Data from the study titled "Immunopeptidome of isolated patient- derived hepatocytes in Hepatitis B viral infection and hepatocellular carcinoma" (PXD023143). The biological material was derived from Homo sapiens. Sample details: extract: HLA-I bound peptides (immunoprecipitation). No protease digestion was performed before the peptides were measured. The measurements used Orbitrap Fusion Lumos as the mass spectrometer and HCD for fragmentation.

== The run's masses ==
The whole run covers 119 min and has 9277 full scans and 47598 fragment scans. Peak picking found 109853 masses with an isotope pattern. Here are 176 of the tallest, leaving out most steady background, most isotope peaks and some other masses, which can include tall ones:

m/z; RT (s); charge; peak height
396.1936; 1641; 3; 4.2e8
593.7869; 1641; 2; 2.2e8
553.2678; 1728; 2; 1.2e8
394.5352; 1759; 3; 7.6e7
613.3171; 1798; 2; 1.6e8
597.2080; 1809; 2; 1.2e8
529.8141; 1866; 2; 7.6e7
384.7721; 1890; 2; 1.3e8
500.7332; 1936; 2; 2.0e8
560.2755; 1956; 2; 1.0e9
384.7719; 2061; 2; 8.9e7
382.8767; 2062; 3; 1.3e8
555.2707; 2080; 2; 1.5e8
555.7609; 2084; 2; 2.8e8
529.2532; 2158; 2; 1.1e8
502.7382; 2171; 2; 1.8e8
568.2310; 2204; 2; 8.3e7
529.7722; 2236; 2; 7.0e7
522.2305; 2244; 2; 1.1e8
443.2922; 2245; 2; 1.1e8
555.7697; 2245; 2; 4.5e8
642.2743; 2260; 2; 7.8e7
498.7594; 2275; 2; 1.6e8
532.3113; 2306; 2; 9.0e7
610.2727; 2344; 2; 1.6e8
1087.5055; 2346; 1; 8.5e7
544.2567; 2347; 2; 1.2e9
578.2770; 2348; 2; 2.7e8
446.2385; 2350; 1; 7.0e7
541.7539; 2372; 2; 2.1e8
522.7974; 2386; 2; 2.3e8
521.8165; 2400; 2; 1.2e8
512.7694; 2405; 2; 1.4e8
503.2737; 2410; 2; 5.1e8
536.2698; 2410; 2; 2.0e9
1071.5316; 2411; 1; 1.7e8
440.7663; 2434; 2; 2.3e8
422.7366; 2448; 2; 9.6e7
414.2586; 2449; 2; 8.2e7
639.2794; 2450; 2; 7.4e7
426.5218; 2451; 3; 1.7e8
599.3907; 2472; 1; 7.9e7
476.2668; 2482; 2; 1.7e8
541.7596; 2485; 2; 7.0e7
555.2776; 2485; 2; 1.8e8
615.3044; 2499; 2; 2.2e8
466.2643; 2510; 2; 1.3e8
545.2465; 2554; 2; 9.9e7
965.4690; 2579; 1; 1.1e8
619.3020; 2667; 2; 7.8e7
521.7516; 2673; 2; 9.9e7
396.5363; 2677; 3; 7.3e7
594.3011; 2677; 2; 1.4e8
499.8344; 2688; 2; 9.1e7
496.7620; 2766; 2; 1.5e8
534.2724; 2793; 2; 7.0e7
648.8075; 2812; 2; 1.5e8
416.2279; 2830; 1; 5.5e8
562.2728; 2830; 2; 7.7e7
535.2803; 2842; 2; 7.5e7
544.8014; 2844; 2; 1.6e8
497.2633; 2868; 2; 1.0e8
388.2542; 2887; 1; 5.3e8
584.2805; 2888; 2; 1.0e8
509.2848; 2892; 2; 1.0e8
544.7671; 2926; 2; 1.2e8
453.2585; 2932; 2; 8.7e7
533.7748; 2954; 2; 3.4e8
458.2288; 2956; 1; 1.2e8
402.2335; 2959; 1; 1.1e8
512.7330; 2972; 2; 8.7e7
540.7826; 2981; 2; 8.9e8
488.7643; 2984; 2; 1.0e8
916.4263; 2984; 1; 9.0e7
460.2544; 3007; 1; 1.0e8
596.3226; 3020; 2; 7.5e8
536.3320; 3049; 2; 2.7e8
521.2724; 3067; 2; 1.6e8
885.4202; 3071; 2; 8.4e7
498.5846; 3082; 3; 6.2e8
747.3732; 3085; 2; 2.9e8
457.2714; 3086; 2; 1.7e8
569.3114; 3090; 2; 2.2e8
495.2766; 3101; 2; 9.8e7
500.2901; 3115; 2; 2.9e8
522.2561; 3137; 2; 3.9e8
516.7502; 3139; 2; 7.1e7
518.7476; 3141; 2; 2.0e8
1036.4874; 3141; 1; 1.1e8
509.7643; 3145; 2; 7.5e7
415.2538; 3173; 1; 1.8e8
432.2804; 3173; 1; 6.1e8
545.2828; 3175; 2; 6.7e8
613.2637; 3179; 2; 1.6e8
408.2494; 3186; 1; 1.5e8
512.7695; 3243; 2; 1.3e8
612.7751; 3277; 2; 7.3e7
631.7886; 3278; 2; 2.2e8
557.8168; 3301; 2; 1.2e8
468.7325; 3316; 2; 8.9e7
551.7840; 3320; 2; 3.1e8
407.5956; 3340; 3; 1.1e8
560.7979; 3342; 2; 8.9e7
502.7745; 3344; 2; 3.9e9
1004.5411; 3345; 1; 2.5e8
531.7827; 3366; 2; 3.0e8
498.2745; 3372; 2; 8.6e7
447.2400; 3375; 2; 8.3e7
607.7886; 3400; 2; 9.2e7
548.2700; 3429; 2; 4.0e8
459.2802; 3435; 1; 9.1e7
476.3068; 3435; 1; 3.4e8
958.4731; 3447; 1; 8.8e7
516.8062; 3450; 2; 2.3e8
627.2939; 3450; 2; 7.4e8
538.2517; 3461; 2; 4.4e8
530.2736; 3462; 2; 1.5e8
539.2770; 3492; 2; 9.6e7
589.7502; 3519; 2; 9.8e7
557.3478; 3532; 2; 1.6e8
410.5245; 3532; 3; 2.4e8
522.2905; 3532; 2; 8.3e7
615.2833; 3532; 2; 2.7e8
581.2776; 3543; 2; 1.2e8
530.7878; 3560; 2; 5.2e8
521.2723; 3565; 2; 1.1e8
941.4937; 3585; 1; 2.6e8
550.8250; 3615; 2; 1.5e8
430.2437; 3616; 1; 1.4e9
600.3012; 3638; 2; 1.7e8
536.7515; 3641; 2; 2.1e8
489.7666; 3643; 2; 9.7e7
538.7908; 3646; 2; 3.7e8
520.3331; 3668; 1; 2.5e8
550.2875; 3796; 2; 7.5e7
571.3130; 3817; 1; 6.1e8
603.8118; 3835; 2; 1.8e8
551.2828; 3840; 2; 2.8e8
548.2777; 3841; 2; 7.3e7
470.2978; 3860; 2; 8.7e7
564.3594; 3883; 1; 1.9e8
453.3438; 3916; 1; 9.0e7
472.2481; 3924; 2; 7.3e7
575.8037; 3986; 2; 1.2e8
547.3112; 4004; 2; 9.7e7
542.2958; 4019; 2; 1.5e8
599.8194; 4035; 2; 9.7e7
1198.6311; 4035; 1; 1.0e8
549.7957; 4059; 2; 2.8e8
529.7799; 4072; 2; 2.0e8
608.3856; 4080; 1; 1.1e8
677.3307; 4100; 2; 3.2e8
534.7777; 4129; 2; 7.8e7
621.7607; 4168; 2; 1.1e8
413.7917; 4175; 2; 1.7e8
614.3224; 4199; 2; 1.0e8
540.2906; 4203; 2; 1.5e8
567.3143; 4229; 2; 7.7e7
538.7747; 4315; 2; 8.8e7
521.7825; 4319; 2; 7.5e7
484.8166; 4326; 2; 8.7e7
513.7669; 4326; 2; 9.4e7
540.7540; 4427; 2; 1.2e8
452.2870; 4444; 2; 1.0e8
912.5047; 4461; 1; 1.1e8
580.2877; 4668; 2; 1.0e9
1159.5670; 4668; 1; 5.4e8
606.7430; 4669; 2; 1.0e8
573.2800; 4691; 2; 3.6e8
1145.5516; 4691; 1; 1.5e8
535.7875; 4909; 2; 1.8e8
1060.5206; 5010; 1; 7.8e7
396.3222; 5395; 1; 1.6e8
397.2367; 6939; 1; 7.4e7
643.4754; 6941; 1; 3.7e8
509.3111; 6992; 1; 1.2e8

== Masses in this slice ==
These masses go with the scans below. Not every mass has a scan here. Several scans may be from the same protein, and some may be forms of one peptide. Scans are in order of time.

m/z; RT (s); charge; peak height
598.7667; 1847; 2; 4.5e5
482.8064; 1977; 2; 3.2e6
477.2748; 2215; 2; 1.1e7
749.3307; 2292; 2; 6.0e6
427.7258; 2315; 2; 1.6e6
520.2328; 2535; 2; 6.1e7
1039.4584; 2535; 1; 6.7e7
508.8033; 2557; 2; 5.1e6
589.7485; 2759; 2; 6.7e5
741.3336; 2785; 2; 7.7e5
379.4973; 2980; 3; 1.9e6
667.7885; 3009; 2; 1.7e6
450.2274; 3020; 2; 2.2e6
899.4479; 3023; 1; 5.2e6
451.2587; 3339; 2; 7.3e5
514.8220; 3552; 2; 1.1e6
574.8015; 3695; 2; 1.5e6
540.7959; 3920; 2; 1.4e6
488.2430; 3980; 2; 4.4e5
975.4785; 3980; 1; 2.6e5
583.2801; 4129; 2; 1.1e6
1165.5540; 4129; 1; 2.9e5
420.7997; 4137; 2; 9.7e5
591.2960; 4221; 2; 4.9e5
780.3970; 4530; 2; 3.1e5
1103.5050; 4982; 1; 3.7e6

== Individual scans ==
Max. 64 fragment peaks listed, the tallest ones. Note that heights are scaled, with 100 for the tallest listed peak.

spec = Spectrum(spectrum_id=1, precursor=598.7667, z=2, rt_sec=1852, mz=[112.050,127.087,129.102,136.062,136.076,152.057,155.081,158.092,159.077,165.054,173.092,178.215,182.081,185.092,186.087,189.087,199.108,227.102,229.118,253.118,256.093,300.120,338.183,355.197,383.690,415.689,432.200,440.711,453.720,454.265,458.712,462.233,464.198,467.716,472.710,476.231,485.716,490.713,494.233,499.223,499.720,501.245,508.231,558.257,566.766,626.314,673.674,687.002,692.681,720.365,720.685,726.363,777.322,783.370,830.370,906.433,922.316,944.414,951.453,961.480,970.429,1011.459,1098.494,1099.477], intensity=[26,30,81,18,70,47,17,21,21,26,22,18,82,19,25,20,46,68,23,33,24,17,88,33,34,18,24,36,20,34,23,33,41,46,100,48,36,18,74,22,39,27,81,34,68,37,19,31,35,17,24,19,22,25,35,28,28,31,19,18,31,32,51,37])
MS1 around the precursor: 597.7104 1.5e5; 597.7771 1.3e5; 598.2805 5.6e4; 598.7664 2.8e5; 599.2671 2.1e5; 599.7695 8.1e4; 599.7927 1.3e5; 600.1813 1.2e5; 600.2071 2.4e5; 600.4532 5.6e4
Identified fragments: {"182.081": "y1+ +Y", "253.118": "y2+ +A", "970.429": "y9+", "485.716": "y9++", "1099.477": "y10+ +E", "227.102": "b2+ +PE", "355.197": "b3+ +K", "454.265": "b4+ +V", "626.314": "b6+ +GD", "830.370": "b8+ +GM[Oxidation]", "415.689": "b8++", "944.414": "b9+ +N", "472.710": "b9++", "508.231": "b10++ +A", "906.433": "y9-CH4SO+", "453.720": "y9-CH4SO++", "464.198": "b9-NH3++", "951.453": "b10-CH4SO+", "499.223": "b10-H2O++", "499.720": "b10-NH3++", "199.108": "a2+", "566.766": "precursor-CH4SO++", "136.076": "Imm-Y"}
Matches: {"PEKVGDGM[Oxidation]NAY": "almost certain, 99%"}

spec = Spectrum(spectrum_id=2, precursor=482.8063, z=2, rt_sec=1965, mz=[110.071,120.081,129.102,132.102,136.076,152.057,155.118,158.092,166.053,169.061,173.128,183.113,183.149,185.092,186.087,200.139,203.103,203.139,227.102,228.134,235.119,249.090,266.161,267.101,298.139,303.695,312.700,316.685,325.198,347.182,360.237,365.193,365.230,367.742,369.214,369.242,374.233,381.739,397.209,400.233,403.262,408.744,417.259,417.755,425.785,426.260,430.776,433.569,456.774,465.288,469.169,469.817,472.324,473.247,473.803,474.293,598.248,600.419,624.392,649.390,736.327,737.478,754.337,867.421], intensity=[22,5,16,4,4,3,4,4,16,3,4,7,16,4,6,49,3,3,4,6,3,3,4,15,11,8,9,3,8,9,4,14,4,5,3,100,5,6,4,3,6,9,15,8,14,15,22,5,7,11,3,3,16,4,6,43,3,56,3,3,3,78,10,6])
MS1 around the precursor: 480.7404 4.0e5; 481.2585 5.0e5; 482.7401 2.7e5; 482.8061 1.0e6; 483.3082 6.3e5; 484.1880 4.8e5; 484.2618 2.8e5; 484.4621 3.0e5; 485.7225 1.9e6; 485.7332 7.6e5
Identified fragments: {"132.102": "y1+ +L", "203.139": "y2+ +A", "472.324": "y4+ +RI", "600.419": "y5+ +K", "737.478": "y6+ +H", "369.242": "y6++", "425.785": "y7++ +L", "228.134": "b2+ +NL", "365.193": "b3+ +H", "649.390": "b5+ +KR", "325.198": "b5++", "381.739": "b6++ +I", "417.259": "b7++ +A", "347.182": "b3-H2O+", "316.685": "b5-NH3++", "408.744": "b7-NH3++", "200.139": "a2+", "473.803": "precursor-H2O++", "474.293": "precursor-NH3++", "266.161": "int. HK", "110.071": "Imm-H"}
Matches: {"NLHKRIAL": "almost certain, 99%"}

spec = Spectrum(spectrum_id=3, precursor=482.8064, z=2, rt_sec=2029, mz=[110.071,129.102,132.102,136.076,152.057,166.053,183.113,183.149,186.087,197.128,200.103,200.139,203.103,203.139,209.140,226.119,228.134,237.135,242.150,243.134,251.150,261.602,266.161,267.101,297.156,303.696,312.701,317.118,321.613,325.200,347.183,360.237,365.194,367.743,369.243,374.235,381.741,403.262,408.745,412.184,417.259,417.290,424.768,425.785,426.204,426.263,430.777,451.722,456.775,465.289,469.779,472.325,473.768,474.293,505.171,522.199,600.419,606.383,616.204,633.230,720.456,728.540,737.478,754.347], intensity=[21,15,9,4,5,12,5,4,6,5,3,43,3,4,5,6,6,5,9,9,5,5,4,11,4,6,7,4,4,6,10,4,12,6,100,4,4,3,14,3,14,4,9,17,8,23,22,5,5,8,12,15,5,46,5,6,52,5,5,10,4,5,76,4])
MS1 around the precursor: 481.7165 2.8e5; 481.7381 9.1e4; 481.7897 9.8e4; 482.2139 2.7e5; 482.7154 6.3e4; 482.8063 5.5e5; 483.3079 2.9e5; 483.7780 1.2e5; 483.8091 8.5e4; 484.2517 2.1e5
The same precursor as scan 2. Shared peaks include scan 2's b7++, y1+, y2+, y4+, y5+, y6+, y6++ and y7++.
Identified fragments: {"132.102": "y1+ +L", "203.139": "y2+ +A", "472.325": "y4+ +RI", "600.419": "y5+ +K", "737.478": "y6+ +H", "369.243": "y6++", "425.785": "y7++ +L", "228.134": "b2+ +NL", "365.194": "b3+ +H", "325.200": "b5++ +KR", "381.741": "b6++ +I", "417.259": "b7++ +A", "720.456": "y6-NH3+", "347.183": "b3-H2O+", "408.745": "b7-NH3++", "200.139": "a2+", "474.293": "precursor-NH3++", "251.150": "int. LH", "266.161": "int. HK", "110.071": "Imm-H"}
Matches: {"NLHKRIAL": "almost certain, 99%"}

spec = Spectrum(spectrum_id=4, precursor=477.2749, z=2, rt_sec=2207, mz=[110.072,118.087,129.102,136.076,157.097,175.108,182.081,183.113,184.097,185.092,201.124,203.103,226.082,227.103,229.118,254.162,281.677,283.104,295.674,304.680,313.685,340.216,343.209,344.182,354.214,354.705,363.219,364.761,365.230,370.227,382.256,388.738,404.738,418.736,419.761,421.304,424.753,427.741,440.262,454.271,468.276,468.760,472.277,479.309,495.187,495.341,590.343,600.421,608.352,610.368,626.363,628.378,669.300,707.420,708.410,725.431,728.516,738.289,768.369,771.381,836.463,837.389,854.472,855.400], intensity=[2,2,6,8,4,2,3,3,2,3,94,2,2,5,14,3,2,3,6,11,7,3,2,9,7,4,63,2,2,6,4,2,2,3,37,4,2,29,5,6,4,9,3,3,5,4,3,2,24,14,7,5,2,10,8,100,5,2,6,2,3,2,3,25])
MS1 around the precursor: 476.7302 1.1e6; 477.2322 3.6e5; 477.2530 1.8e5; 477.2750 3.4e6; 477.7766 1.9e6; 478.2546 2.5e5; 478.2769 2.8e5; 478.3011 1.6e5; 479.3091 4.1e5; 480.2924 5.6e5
Identified fragments: {"118.087": "y1+ +V", "344.182": "y3+ +PE", "472.277": "y4+ +K", "628.378": "y5+ +R", "725.431": "y6+ +P", "363.219": "y6++", "419.761": "y7++ +L", "229.118": "b2+ +DL", "610.368": "b5+ +PRK", "707.420": "b6+ +P", "354.214": "b6++", "836.463": "b7+ +E", "418.736": "b7++", "454.271": "y4-H2O+", "708.410": "y6-NH3+", "354.705": "y6-NH3++", "201.124": "a2+", "468.760": "precursor-NH3++", "227.103": "int. PE", "254.162": "int. PR", "382.256": "int. PRK", "479.309": "int. PRKP", "495.341": "int. LPRK", "608.352": "int. PRKPE"}
Matches: {"DLPRKPEV": "almost certain, 99%"}

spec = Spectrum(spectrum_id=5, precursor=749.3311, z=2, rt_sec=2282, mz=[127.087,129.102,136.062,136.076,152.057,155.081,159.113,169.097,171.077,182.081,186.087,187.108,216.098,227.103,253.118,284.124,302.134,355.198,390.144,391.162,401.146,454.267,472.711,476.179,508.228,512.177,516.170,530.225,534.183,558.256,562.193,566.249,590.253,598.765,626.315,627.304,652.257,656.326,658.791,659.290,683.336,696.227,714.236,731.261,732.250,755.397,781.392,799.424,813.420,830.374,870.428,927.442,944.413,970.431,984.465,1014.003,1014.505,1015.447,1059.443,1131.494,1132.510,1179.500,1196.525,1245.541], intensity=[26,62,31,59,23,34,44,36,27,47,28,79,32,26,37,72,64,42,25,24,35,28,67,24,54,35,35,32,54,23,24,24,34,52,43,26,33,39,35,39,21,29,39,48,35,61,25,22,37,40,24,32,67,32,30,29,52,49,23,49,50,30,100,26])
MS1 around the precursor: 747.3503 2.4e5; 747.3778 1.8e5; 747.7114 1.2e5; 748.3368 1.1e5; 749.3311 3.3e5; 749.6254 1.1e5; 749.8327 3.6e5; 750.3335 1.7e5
Against scan 1, the neutral mass is about 301.13 Da heavier. The peaks in common include scan 1's y1+, y2+ and y9+. Shifted by that mass, divided by the ion's charge: that scan's b3+ to 656.326 (b6+ here), b4+ to 755.397 (b7+ here), b6+ to 927.442 (b9+ here), b8+ to 1131.494 (b11+ here), b8++ to 566.249 (b11++ here).
Identified fragments: {"182.081": "y1+ +Y", "253.118": "y2+ +A", "970.431": "y9+", "1196.525": "y11+ +PE", "598.765": "y11++", "187.108": "b2+ +VS", "302.134": "b3+ +D", "656.326": "b6+ +PEK", "755.397": "b7+ +V", "927.442": "b9+ +GD", "984.465": "b10+ +G", "1131.494": "b11+ +M[Oxidation]", "566.249": "b11++", "1245.541": "b12+ +N", "658.791": "b13++ +A", "1179.500": "y11-NH3+", "590.253": "y11-NH3++", "169.097": "b2-H2O+", "284.124": "b3-H2O+", "159.113": "a2+", "355.198": "int. PEK", "390.144": "int. GM[Oxidation]NA", "454.267": "int. PEKV", "626.315": "int. PEKVGD", "136.076": "Imm-Y", "659.290": "b13++ isotope"}
Matches: {"VSDPEKVGDGM[Oxidation]NAY": "almost certain, 99%"}

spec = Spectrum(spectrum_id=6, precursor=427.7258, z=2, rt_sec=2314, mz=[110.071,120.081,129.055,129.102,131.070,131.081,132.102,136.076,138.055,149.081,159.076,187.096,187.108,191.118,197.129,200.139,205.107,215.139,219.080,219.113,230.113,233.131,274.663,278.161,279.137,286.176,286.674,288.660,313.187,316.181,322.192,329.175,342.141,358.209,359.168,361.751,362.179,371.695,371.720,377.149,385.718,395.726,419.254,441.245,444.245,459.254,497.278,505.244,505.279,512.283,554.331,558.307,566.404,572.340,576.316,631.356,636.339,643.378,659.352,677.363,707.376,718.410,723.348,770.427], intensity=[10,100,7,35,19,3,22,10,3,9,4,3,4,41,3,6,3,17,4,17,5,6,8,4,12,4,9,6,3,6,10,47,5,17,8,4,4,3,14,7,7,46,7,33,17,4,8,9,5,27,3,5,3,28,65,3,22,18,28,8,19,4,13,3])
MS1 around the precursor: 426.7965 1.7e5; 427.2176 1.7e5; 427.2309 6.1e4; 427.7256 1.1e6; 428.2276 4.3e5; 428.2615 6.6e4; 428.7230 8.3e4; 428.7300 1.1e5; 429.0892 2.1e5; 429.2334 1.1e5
Identified fragments: {"132.102": "y1+ +L", "279.137": "y2+ +M[Oxidation]", "636.339": "y6+", "707.376": "y7+ +A", "219.113": "b2+ +FA", "505.279": "b5+ +KSA", "576.316": "b6+ +A", "288.660": "b6++", "723.348": "b7+ +M[Oxidation]", "362.179": "b7++", "215.139": "y2-CH4SO+", "286.176": "y3-CH4SO+", "444.245": "y5-CH4SO+", "572.340": "y6-CH4SO+", "643.378": "y7-CH4SO+", "558.307": "b6-H2O+", "659.352": "b7-CH4SO+", "191.118": "a2+", "395.726": "precursor-CH4SO++", "230.113": "int. SAA", "358.209": "int. AKSA", "377.149": "int. SAAM[Oxidation]", "120.081": "Imm-F"}
Matches: {"FAKSAAM[Oxidation]L": "almost certain, 99%"}

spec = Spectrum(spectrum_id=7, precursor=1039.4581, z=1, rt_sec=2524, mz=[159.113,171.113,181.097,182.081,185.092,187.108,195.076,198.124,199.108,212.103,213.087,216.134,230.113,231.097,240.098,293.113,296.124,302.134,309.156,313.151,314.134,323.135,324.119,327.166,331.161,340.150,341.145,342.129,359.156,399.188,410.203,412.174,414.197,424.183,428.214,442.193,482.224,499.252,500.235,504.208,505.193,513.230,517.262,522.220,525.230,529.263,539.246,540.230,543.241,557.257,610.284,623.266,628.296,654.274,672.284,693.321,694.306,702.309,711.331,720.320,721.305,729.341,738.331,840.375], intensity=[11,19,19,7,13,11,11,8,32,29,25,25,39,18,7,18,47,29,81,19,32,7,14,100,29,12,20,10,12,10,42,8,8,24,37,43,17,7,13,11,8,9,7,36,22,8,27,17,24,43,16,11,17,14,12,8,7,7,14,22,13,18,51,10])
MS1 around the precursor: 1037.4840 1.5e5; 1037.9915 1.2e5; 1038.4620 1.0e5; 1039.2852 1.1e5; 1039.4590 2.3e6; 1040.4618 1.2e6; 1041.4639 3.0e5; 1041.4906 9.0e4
Identified fragments: {"182.081": "y1+ +Y", "412.174": "y3+ +TE", "540.230": "y4+ +Q", "738.331": "y6+ +PT", "187.108": "b2+ +SV", "302.134": "b3+ +D", "399.188": "b4+ +P", "500.235": "b5+ +T", "628.296": "b6+ +Q", "729.341": "b7+ +T", "293.113": "y2-H2O+", "522.220": "y4-H2O+", "623.266": "y5-H2O+", "720.320": "y6-H2O+", "721.305": "y6-NH3+", "482.224": "b5-H2O+", "610.284": "b6-H2O+", "711.331": "b7-H2O+", "840.375": "b8-H2O+", "159.113": "a2+", "296.124": "int. DPT-H2O", "309.156": "int. PTQ-H2O", "313.151": "int. TQT-H2O", "314.134": "int. DPT", "327.166": "int. PTQ", "331.161": "int. TQT", "341.145": "int. QTE-H2O", "359.156": "int. QTE", "428.214": "int. PTQT", "442.193": "int. DPTQ", "557.257": "int. PTQTE"}
Matches: {"SVDPTQTEY": "almost certain, 99%"}

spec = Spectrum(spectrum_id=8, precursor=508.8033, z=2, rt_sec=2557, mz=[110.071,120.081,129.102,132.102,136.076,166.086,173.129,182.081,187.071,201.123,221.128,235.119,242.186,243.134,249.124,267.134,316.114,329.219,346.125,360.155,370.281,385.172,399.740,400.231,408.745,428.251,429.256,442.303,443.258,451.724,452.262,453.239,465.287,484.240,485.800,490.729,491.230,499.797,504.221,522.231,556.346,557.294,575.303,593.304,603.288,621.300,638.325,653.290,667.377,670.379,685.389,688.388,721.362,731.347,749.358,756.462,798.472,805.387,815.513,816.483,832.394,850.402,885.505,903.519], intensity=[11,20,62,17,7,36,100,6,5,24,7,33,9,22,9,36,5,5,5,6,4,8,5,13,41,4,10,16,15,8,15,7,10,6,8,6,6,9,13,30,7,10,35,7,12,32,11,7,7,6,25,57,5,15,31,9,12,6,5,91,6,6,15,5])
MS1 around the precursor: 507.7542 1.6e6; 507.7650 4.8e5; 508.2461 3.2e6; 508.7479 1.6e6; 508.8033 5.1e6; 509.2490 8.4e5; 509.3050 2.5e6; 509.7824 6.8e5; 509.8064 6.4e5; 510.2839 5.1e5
Identified fragments: {"132.102": "y1+ +L", "575.303": "y5+", "688.388": "y6+ +I", "816.483": "y7+ +K", "408.745": "y7++", "465.287": "y8++ +L", "201.123": "b2+ +SL", "329.219": "b3+ +K", "442.303": "b4+ +I", "756.462": "b7+ +KGE", "885.505": "b8+ +E", "443.258": "b8++", "243.134": "y2-H2O+", "557.294": "y5-H2O+", "670.379": "y6-H2O+", "798.472": "y7-H2O+", "399.740": "y7-H2O++", "400.231": "y7-NH3++", "173.129": "a2+", "499.797": "precursor-H2O++", "187.071": "int. GE", "242.186": "int. LK", "316.114": "int. GEE", "370.281": "int. KIK", "428.251": "int. IKGE"}
Matches: {"SLKIKGEEL": "almost certain, 99%"}

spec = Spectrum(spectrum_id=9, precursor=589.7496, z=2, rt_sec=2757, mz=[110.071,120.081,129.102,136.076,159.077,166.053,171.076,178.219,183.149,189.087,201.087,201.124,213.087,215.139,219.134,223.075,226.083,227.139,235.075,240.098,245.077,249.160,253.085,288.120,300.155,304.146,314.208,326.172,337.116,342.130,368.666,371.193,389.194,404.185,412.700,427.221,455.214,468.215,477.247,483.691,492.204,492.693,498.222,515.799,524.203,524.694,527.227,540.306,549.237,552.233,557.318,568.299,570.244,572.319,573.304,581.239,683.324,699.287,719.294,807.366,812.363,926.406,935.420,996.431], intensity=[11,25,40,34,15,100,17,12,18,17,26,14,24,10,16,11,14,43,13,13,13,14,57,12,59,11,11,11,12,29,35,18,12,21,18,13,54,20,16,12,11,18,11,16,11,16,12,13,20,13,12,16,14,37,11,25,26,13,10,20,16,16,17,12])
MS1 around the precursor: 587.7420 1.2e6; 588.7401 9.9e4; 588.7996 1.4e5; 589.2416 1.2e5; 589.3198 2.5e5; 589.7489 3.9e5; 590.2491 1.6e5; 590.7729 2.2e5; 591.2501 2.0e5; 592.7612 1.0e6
Identified fragments: {"166.053": "y1+ +M[Oxidation]", "253.085": "y2+ +S", "326.172": "b3+ +LPD", "455.214": "b4+ +E", "568.299": "b5+ +I", "683.324": "b6+ +D", "812.363": "b7+ +E", "926.406": "b8+ +N", "189.087": "y2-CH4SO+", "235.075": "y2-H2O+", "183.149": "a2+", "427.221": "a4+", "540.306": "a5+", "581.239": "precursor-NH3++", "342.130": "int. PDE", "570.244": "int. PDEID", "699.287": "int. PDEIDE"}
Matches: {"LPDEIDENSM[Oxidation]": "almost certain, 99%"}

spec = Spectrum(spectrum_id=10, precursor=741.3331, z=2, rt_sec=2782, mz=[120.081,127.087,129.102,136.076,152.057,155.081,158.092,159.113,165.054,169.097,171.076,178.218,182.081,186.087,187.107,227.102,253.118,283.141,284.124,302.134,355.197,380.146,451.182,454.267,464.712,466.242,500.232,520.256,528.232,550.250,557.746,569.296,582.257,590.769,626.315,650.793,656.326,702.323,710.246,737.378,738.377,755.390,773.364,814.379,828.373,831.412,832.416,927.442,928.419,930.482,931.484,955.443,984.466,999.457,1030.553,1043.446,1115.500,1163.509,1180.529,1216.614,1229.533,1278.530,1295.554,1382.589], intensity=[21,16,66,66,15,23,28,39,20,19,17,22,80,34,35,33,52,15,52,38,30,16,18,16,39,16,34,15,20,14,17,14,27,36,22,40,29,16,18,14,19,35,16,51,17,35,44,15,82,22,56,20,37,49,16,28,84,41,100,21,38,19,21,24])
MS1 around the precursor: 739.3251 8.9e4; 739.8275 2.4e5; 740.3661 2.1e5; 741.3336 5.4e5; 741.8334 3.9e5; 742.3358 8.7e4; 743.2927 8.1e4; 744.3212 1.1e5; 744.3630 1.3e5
Relative to scan 5, this peptide measures about 16.00 Da lighter. Shared peaks include scan 5's b2+, b3+, b6+, b7+, b9+, b10+, y1+ and y2+. Shifted by that mass, divided by the ion's charge: scan 5's b11+ to 1115.500, b12+ to 1229.533, b13++ to 650.793, y11+ to 1180.529, y11++ to 590.769.
Identified fragments: {"182.081": "y1+ +Y", "253.118": "y2+ +A", "1180.529": "y11+", "590.769": "y11++", "1295.554": "y12+ +D", "1382.589": "y13+ +S", "187.107": "b2+ +VS", "302.134": "b3+ +D", "528.232": "b5+ +PE", "656.326": "b6+ +K", "755.390": "b7+ +V", "927.442": "b9+ +GD", "984.466": "b10+ +G", "1115.500": "b11+ +M", "1229.533": "b12+ +N", "650.793": "b13++ +A", "710.246": "y7-NH3+", "1163.509": "y11-NH3+", "582.257": "y11-NH3++", "1278.530": "y12-NH3+", "169.097": "b2-H2O+", "284.124": "b3-H2O+", "737.378": "b7-H2O+", "159.113": "a2+", "500.232": "a5+", "158.092": "int. NA-CO", "186.087": "int. NA", "227.102": "int. PE", "355.197": "int. PEK", "454.267": "int. PEKV", "626.315": "int. PEKVGD", "136.076": "Imm-Y"}
Matches: {"VSDPEKVGDGMNAY": "almost certain, 99%"}

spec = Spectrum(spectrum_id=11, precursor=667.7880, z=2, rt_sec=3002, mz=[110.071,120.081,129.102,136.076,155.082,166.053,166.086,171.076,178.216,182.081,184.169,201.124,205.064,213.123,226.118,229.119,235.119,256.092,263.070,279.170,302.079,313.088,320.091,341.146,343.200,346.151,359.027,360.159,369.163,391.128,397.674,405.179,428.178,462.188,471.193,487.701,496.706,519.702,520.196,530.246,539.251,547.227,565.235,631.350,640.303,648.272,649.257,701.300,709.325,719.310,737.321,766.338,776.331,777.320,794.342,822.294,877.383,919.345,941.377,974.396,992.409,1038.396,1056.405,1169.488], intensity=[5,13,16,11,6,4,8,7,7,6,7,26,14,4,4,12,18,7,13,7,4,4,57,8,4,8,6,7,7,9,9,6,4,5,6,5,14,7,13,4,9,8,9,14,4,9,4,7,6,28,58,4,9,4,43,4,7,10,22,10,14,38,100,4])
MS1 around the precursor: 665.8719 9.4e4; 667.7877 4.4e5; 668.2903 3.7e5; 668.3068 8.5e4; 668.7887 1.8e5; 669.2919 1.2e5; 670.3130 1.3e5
Identified fragments: {"166.086": "y1+ +F", "279.170": "y2+ +I", "235.119": "b2+ +HP", "565.235": "b5+ +ESN", "737.321": "b7+ +TA", "369.163": "b7++", "794.342": "b8+ +G", "397.674": "b8++", "941.377": "b9+ +M[Oxidation]", "471.193": "b9++", "1056.405": "b10+ +D", "1169.488": "b11+ +I", "346.151": "b3-H2O+", "547.227": "b5-H2O+", "648.272": "b6-H2O+", "649.257": "b6-NH3+", "719.310": "b7-H2O+", "360.159": "b7-H2O++", "776.331": "b8-H2O+", "777.320": "b8-NH3+", "877.383": "b9-CH4SO+", "462.188": "b9-H2O++", "992.409": "b10-CH4SO+", "1038.396": "b10-H2O+", "519.702": "b10-H2O++", "520.196": "b10-NH3++", "709.325": "a7+", "201.124": "int. DI-CO", "205.064": "int. GM[Oxidation]", "229.119": "int. DI", "263.070": "int. M[Oxidation]D", "320.091": "int. GM[Oxidation]D", "391.128": "int. AGM[Oxidation]D", "428.178": "int. PESN", "110.071": "Imm-H", "120.081": "Imm-F"}
Matches: {"HPESNTAGM[Oxidation]DIF": "almost certain, 99%"}

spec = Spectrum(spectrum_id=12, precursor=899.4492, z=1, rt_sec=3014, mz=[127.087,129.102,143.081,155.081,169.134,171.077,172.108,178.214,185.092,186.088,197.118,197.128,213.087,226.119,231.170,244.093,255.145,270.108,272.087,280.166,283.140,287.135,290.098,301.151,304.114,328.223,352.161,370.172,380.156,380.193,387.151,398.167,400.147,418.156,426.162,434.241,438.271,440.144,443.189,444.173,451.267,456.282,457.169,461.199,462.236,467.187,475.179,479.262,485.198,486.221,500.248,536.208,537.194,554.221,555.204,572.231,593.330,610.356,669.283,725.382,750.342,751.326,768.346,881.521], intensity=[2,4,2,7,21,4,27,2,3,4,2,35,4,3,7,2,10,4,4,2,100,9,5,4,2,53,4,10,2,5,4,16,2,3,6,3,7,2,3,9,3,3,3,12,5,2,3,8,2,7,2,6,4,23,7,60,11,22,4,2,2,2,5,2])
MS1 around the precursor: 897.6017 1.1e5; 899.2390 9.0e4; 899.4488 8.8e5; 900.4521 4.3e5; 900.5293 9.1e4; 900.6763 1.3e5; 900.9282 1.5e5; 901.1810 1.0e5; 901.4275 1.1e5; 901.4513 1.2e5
Identified fragments: {"231.170": "y2+ +VL", "328.223": "y3+ +P", "456.282": "y4+ +Q", "610.356": "y6+ +PG", "725.382": "y7+ +D", "290.098": "b3+ +SSD", "387.151": "b4+ +P", "444.173": "b5+ +G", "572.231": "b6+ +Q", "669.283": "b7+ +P", "768.346": "b8+ +V", "438.271": "y4-H2O+", "593.330": "y6-NH3+", "426.162": "b5-H2O+", "554.221": "b6-H2O+", "555.204": "b6-NH3+", "750.342": "b8-H2O+", "751.326": "b8-NH3+", "270.108": "int. DPG", "283.140": "int. PGQ", "380.193": "int. PGQP", "398.167": "int. DPGQ", "479.262": "int. PGQPV"}
Matches: {"SSDPGQPVL": "almost certain, 99%"}

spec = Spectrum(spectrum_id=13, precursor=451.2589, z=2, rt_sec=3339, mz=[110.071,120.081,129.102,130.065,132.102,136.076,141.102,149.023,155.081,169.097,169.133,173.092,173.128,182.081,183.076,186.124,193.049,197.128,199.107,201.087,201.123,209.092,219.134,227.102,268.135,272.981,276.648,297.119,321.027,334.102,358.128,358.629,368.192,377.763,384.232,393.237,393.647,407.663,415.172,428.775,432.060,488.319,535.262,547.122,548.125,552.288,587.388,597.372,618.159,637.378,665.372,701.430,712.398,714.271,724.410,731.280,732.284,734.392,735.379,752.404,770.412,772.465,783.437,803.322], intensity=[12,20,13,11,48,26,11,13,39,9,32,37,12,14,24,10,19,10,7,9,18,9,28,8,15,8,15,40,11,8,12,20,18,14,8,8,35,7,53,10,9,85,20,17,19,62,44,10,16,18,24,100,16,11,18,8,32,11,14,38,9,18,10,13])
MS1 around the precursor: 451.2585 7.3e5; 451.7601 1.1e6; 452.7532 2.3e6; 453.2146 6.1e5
Identified fragments: {"132.102": "y1+ +L", "219.134": "y2+ +S", "488.319": "y4+ +RL", "587.388": "y5+ +V", "701.430": "y6+ +N", "772.465": "y7+ +A", "201.087": "b2+ +EA", "770.412": "b7+", "201.123": "y2-H2O+", "183.076": "b2-H2O+", "297.119": "b3-H2O+", "552.288": "b5-H2O+", "276.648": "b5-H2O++", "665.372": "b6-H2O+", "752.404": "b7-H2O+", "173.092": "a2+"}
Matches: {"EANVRLSL": "almost certain, 99%"}

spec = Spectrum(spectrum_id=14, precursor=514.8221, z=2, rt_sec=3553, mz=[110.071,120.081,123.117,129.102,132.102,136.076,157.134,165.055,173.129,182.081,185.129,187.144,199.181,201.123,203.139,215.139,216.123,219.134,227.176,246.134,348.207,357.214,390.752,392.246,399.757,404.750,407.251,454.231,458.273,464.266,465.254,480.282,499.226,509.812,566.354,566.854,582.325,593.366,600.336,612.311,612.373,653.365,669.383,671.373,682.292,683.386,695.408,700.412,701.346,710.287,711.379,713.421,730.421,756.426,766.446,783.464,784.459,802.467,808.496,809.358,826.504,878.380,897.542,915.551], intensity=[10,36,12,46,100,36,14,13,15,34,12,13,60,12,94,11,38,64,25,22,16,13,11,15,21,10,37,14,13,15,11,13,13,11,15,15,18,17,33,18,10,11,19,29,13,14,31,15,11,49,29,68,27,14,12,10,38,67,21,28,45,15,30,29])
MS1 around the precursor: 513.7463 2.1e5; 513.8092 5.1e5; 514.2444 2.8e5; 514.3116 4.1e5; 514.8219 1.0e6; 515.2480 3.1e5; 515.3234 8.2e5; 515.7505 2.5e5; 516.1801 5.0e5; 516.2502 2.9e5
Identified fragments: {"132.102": "y1+ +L", "203.139": "y2+ +A", "802.467": "y7+", "915.551": "y8+ +L", "227.176": "b2+ +IL", "612.373": "b5+ +KEQ", "713.421": "b6+ +T", "357.214": "b6++", "826.504": "b7+ +L", "897.542": "b8+ +A", "185.129": "y2-H2O+", "784.459": "y7-H2O+", "695.408": "b6-H2O+", "348.207": "b6-H2O++", "808.496": "b7-H2O+", "404.750": "b7-H2O++", "199.181": "a2+", "187.144": "int. TL-CO", "215.139": "int. TL"}
Matches: {"ILKEQTLAL": "almost certain, 99%"}

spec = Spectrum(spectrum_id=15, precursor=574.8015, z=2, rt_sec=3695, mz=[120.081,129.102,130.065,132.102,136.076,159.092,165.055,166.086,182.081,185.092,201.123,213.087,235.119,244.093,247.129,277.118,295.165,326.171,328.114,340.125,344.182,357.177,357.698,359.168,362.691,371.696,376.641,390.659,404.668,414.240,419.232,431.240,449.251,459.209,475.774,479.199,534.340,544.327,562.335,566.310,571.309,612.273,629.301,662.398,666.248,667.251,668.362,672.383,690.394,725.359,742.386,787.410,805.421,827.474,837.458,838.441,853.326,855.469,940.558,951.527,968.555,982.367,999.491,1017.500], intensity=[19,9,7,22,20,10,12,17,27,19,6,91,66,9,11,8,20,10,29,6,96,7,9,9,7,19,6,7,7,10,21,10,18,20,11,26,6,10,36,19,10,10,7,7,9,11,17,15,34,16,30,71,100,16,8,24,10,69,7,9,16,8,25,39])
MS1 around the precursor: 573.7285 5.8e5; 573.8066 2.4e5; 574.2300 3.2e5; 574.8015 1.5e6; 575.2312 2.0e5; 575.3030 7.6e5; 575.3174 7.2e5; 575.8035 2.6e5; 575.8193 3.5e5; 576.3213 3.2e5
Identified fragments: {"132.102": "y1+ +L", "247.129": "y2+ +D", "344.182": "y3+ +P", "459.209": "y4+ +D", "235.119": "b2+ +HP", "449.251": "b4+ +TL", "562.335": "b5+ +L", "690.394": "b6+ +Q", "805.421": "b7+ +D", "1017.500": "b9+ +PD", "326.171": "y3-H2O+", "431.240": "b4-H2O+", "544.327": "b5-H2O+", "672.383": "b6-H2O+", "787.410": "b7-H2O+", "999.491": "b9-H2O+", "534.340": "a5+", "662.398": "a6+", "185.092": "int. DP-CO", "213.087": "int. DP", "244.093": "int. QD", "328.114": "int. DPD", "357.177": "int. LQD", "668.362": "int. PTLLQD"}
Matches: {"HPTLLQDPDL": "almost certain, 99%"}

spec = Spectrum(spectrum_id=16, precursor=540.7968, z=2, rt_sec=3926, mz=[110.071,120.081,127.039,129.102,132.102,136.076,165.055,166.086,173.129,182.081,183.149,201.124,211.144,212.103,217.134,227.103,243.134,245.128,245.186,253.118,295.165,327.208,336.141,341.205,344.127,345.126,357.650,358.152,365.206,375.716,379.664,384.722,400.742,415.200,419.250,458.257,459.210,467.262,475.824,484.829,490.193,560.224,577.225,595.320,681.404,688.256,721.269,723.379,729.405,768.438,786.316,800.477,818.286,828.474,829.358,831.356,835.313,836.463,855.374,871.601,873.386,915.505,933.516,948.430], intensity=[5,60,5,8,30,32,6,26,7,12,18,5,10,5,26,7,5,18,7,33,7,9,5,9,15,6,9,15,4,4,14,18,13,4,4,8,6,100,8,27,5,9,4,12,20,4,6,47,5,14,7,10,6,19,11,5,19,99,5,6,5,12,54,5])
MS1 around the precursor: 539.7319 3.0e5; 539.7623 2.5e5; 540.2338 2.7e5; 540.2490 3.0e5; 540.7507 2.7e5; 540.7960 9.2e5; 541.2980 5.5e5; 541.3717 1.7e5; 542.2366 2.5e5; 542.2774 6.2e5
Identified fragments: {"166.086": "y1+ +F", "253.118": "y2+ +S", "595.320": "y5+ +RSV", "723.379": "y6+ +Q", "836.463": "y7+ +L", "933.516": "y8+ +P", "467.262": "y8++", "245.128": "b2+ +FP", "729.405": "b6+", "365.206": "b6++", "828.474": "b7+ +V", "915.505": "b8+ +S", "458.257": "b8++", "217.134": "a2+", "800.477": "a7+", "183.149": "int. PL-CO", "211.144": "int. PL", "681.404": "int. PLQRSV", "120.081": "Imm-F"}
Matches: {"FPLQRSVSF": "almost certain, 99%"}

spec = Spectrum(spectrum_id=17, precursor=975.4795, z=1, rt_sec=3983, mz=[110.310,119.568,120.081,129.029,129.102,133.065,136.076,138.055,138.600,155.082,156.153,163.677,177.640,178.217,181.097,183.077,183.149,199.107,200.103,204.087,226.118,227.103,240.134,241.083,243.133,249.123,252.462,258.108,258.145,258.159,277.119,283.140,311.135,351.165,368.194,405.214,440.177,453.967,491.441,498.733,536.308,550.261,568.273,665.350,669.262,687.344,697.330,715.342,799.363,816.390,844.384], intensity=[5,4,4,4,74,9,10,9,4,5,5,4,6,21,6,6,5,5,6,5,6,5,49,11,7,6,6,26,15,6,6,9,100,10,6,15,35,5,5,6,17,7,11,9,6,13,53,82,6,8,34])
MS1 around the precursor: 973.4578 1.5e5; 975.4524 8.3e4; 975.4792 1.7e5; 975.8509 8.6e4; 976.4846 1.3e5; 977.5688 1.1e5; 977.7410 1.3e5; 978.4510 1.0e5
Identified fragments: {"536.308": "y4+", "665.350": "y5+ +E", "183.077": "b2+ +[Gln->pyro-Glu]-QA", "311.135": "b3+ +Q", "440.177": "b4+ +E", "568.273": "b5+ +K", "715.342": "b6+ +F", "844.384": "b7+ +E", "243.133": "y2-H2O+", "550.261": "b5-H2O+", "697.330": "b6-H2O+", "155.082": "a2+", "283.140": "a3+", "687.344": "a6+", "816.390": "a7+", "200.103": "int. AQ", "240.134": "int. EK-H2O", "249.123": "int. FE-CO", "258.108": "int. QE", "258.145": "int. EK", "277.119": "int. FE", "405.214": "int. EKF", "120.081": "Imm-F"}
Matches: {"[Gln->pyro-Glu]-QAQEKFEL": "almost certain, 99%"}

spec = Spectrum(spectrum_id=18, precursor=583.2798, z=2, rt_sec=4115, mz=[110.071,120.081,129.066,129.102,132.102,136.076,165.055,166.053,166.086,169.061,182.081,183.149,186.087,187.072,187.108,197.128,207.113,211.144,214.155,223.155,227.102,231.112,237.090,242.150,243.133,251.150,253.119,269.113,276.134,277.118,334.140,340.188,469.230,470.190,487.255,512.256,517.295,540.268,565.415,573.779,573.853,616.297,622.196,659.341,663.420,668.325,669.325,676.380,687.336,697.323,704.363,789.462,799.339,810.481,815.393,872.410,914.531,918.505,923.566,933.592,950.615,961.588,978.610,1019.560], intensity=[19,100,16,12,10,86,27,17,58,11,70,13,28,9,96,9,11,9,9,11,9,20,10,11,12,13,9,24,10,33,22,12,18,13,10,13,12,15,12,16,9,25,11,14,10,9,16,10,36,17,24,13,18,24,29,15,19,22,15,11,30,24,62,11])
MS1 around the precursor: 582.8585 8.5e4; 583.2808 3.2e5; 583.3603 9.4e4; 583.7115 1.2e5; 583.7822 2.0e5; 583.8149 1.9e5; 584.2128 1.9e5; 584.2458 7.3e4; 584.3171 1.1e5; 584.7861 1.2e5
Identified fragments: {"166.086": "y1+ +F", "487.255": "b4+", "616.297": "b5+ +E", "687.336": "b6+ +A", "815.393": "b7+ +Q", "872.410": "b8+ +G", "276.134": "y2-H2O+", "277.118": "y2-NH3+", "334.140": "y3-NH3+", "669.325": "b6-H2O+", "659.341": "a6+", "340.188": "int. PIE", "469.230": "int. PIEE", "540.268": "int. PIEEA", "668.325": "int. PIEEAQ", "120.081": "Imm-F"}
Matches: {"FPIEEAQGQF": "almost certain, 99%"}

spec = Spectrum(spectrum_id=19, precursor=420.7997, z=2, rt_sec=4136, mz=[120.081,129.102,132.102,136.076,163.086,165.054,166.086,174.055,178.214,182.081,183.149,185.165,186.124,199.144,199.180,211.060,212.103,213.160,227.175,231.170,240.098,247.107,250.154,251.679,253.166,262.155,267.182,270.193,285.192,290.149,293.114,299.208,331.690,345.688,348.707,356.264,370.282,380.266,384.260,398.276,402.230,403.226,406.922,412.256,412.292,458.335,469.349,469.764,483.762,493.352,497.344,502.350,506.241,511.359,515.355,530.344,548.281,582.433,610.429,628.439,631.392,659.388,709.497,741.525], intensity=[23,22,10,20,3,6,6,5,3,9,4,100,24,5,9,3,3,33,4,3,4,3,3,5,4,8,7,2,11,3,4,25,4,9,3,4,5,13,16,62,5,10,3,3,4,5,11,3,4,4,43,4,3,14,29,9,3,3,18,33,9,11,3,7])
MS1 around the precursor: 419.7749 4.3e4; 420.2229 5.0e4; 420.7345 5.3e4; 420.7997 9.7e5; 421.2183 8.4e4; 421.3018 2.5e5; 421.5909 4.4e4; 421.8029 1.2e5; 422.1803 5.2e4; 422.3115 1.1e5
Identified fragments: {"132.102": "y1+ +L", "231.170": "y2+ +V", "458.335": "y4+ +KV", "515.355": "y5+ +G", "628.439": "y6+ +I", "741.525": "y7+ +L", "213.160": "b2+ +VL", "511.359": "b5+ +IGK", "610.429": "b6+ +V", "709.497": "b7+ +V", "493.352": "b5-H2O+", "185.165": "a2+", "582.433": "a6+", "285.192": "int. GKV", "299.208": "int. IGK", "384.260": "int. GKVV", "398.276": "int. IGKV", "412.292": "int. LIGK"}
Matches: {"VLIGKVVL": "almost certain, 98%"}

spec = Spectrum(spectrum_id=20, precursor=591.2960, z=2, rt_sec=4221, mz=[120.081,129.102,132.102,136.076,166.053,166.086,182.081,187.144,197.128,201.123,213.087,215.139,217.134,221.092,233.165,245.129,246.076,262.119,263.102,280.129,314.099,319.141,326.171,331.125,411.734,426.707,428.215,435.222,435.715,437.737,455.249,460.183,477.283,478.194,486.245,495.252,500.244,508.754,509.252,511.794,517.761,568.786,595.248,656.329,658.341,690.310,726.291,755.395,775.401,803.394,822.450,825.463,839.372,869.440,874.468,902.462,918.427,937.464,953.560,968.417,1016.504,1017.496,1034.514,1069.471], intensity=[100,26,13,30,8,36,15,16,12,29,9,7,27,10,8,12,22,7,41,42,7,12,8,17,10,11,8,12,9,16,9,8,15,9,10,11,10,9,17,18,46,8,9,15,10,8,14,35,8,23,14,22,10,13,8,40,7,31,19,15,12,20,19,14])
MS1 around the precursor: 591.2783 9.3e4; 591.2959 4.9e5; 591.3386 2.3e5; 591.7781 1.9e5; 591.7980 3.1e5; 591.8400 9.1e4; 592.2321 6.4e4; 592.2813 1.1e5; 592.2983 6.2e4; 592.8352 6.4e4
Identified fragments: {"166.086": "y1+ +F", "280.129": "y2+ +N", "937.464": "y8+", "1034.514": "y9+ +P", "517.761": "y9++", "245.129": "b2+ +FP", "690.310": "b6+", "803.394": "b7+ +L", "902.462": "b8+ +V", "1016.504": "b9+ +N", "508.754": "b9++", "262.119": "y2-H2O+", "263.102": "y2-NH3+", "1017.496": "y9-NH3+", "509.252": "y9-NH3++", "500.244": "b9-NH3++", "217.134": "a2+", "775.401": "a7+", "874.468": "a8+", "213.087": "int. PD", "428.215": "int. PDSK", "656.329": "int. PDSKDL", "120.081": "Imm-F"}
Matches: {"FPDSKDLVNF": "almost certain, 99%"}
Likely interfering peptide: LTELMFEHY, charge 2, m/z 591.78; its peaks: y1+ 182.081, b2+ 215.139, y2+ 319.141, y4+ 595.248, y5+ 726.291, y6+ 839.372, y7+ 968.417, y8+ 1069.471

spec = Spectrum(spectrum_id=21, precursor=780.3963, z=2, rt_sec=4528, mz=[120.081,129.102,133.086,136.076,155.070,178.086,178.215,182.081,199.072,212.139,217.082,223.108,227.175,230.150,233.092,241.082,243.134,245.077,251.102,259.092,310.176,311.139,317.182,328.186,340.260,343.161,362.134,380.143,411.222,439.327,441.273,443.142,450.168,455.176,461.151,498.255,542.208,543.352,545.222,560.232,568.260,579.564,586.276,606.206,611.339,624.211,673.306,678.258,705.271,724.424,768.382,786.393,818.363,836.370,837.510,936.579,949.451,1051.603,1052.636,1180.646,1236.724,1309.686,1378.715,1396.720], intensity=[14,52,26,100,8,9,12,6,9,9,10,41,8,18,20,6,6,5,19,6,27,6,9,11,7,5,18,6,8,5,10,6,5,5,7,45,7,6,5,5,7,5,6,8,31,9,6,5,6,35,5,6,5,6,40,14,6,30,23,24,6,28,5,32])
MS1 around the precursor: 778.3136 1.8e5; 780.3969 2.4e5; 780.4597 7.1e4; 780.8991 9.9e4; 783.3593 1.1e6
Identified fragments: {"182.081": "y1+ +Y", "310.176": "y2+ +K", "411.222": "y3+ +T", "498.255": "y4+ +S", "611.339": "y5+ +L", "724.424": "y6+ +L", "837.510": "y7+ +L", "936.579": "y8+ +V", "1051.603": "y9+ +D", "1180.646": "y10+ +E", "1309.686": "y11+ +E", "1396.720": "y12+ +S", "251.102": "b2+ +YS", "380.143": "b3+ +E", "624.211": "b5+ +ED", "836.370": "b7+ +VL", "949.451": "b8+ +L", "1378.715": "b12+", "233.092": "b2-H2O+", "362.134": "b3-H2O+", "606.206": "b5-H2O+", "705.271": "b6-H2O+", "818.363": "b7-H2O+", "223.108": "a2+", "199.072": "int. SE-H2O", "212.139": "int. TK-H2O", "217.082": "int. SE", "227.175": "int. LL", "230.150": "int. TK", "241.082": "int. EE-H2O", "245.077": "int. ED", "259.092": "int. EE", "317.182": "int. STK", "328.186": "int. DVL", "340.260": "int. LLL", "439.327": "int. VLLL", "441.273": "int. DVLL", "461.151": "int. SEED", "136.076": "Imm-Y"}
Matches: {"YSEEDVLLLSTKY": "almost certain, 99%"}

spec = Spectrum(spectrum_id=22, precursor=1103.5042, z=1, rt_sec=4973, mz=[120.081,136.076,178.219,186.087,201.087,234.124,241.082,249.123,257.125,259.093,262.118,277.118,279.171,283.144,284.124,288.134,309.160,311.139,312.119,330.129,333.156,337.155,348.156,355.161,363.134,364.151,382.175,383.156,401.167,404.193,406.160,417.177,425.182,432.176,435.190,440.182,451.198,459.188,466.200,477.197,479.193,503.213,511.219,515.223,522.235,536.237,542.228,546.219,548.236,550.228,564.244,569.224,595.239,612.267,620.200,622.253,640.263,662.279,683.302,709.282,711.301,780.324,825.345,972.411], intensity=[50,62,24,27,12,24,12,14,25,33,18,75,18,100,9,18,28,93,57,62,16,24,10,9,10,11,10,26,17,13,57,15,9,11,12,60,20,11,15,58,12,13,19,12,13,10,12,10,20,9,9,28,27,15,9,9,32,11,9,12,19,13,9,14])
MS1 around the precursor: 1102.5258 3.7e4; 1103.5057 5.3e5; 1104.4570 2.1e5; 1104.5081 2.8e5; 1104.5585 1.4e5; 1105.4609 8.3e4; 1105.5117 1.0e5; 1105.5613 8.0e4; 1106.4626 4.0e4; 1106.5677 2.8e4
Identified fragments: {"279.171": "y2+ +FL", "311.139": "b2+ +YF", "440.182": "b3+ +E", "569.224": "b4+ +E", "640.263": "b5+ +A", "711.301": "b6+ +A", "825.345": "b7+ +N", "972.411": "b8+ +F", "622.253": "b5-H2O+", "283.144": "a2+", "612.267": "a5+", "683.302": "a6+", "257.125": "int. AAN", "312.119": "int. EEA-H2O", "330.129": "int. EEA", "333.156": "int. ANF", "401.167": "int. EEAA", "404.193": "int. AANF", "406.160": "int. FEE", "477.197": "int. FEEA", "120.081": "Imm-F", "136.076": "Imm-Y"}
Matches: {"YFEEAANFL": "almost certain, 99%"}

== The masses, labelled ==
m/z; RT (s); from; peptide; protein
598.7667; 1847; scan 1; PEKVGDGM[Oxidation]NAY; SNX2
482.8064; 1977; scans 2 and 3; NLHKRIAL; SLC13A5 (or a close relative)
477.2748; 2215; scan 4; DLPRKPEV; BAAT
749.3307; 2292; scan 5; VSDPEKVGDGM[Oxidation]NAY; SNX2
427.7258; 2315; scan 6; FAKSAAM[Oxidation]L; SNX2
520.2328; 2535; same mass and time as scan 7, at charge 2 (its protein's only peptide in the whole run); SVDPTQTEY; CSDE1 (rests on one peptide)
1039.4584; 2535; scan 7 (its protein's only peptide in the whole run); SVDPTQTEY; CSDE1 (rests on one peptide)
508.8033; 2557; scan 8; SLKIKGEEL; DCTN1
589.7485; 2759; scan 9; LPDEIDENSM[Oxidation]; CLIC4
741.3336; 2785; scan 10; VSDPEKVGDGMNAY; SNX2
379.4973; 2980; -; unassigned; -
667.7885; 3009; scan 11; HPESNTAGM[Oxidation]DIF; CLIC4
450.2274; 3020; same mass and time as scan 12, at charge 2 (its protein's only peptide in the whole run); SSDPGQPVL; RNF144B (rests on one peptide)
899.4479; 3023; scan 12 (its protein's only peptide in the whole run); SSDPGQPVL; RNF144B (rests on one peptide)
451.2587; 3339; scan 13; EANVRLSL; DCTN1
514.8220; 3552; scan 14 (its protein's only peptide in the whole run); ILKEQTLAL; KIF16B (rests on one peptide)
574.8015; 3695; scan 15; HPTLLQDPDL; SNX2
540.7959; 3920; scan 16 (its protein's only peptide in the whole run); FPLQRSVSF; CLECL1P (rests on one peptide)
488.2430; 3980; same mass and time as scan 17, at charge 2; [Gln->pyro-Glu]-QAQEKFEL; DCTN1
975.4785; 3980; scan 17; [Gln->pyro-Glu]-QAQEKFEL; DCTN1
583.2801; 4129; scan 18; FPIEEAQGQF; BAAT
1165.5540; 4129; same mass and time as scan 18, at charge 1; FPIEEAQGQF; BAAT
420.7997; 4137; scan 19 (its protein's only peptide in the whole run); VLIGKVVL; NAAA (rests on one peptide)
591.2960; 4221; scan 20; FPDSKDLVNF; SLC13A5
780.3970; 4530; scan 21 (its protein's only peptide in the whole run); YSEEDVLLLSTKY; TXNDC16 (rests on one peptide)
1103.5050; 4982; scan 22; YFEEAANFL; BAAT

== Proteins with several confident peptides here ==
- Scans 1, 5, 6, 10 and 15: 4 peptides of Sorting nexin-2 (SNX2, O60749). These scans cover residues 146-159, 249-258 and 344-351 of its 519 residues.
- Scans 2, 3 and 20: 2 peptides of Na(+)/citrate cotransporter (SLC13A5, Q86YT5). These scans cover residues 104-111 and 241-250 of its 568 residues. 1 of the peptides could also come from a close relative.
- Scans 4, 18 and 22: 3 peptides of Bile acid-CoA:amino acid N-acyltransferase (BAAT, Q14032). These scans cover residues 198-205, 210-218 and 311-320 of its 418 residues.
- Scans 8, 13 and 17: 3 peptides of Dynactin subunit 1 (DCTN1, Q14203). These scans cover residues 625-632, 958-966 and 968-975 of its 1278 residues.
- Scans 9 and 11: 2 peptides of Chloride intracellular channel protein 4 (CLIC4, Q9Y696). These scans cover residues 111-122 and 159-168 of its 253 residues.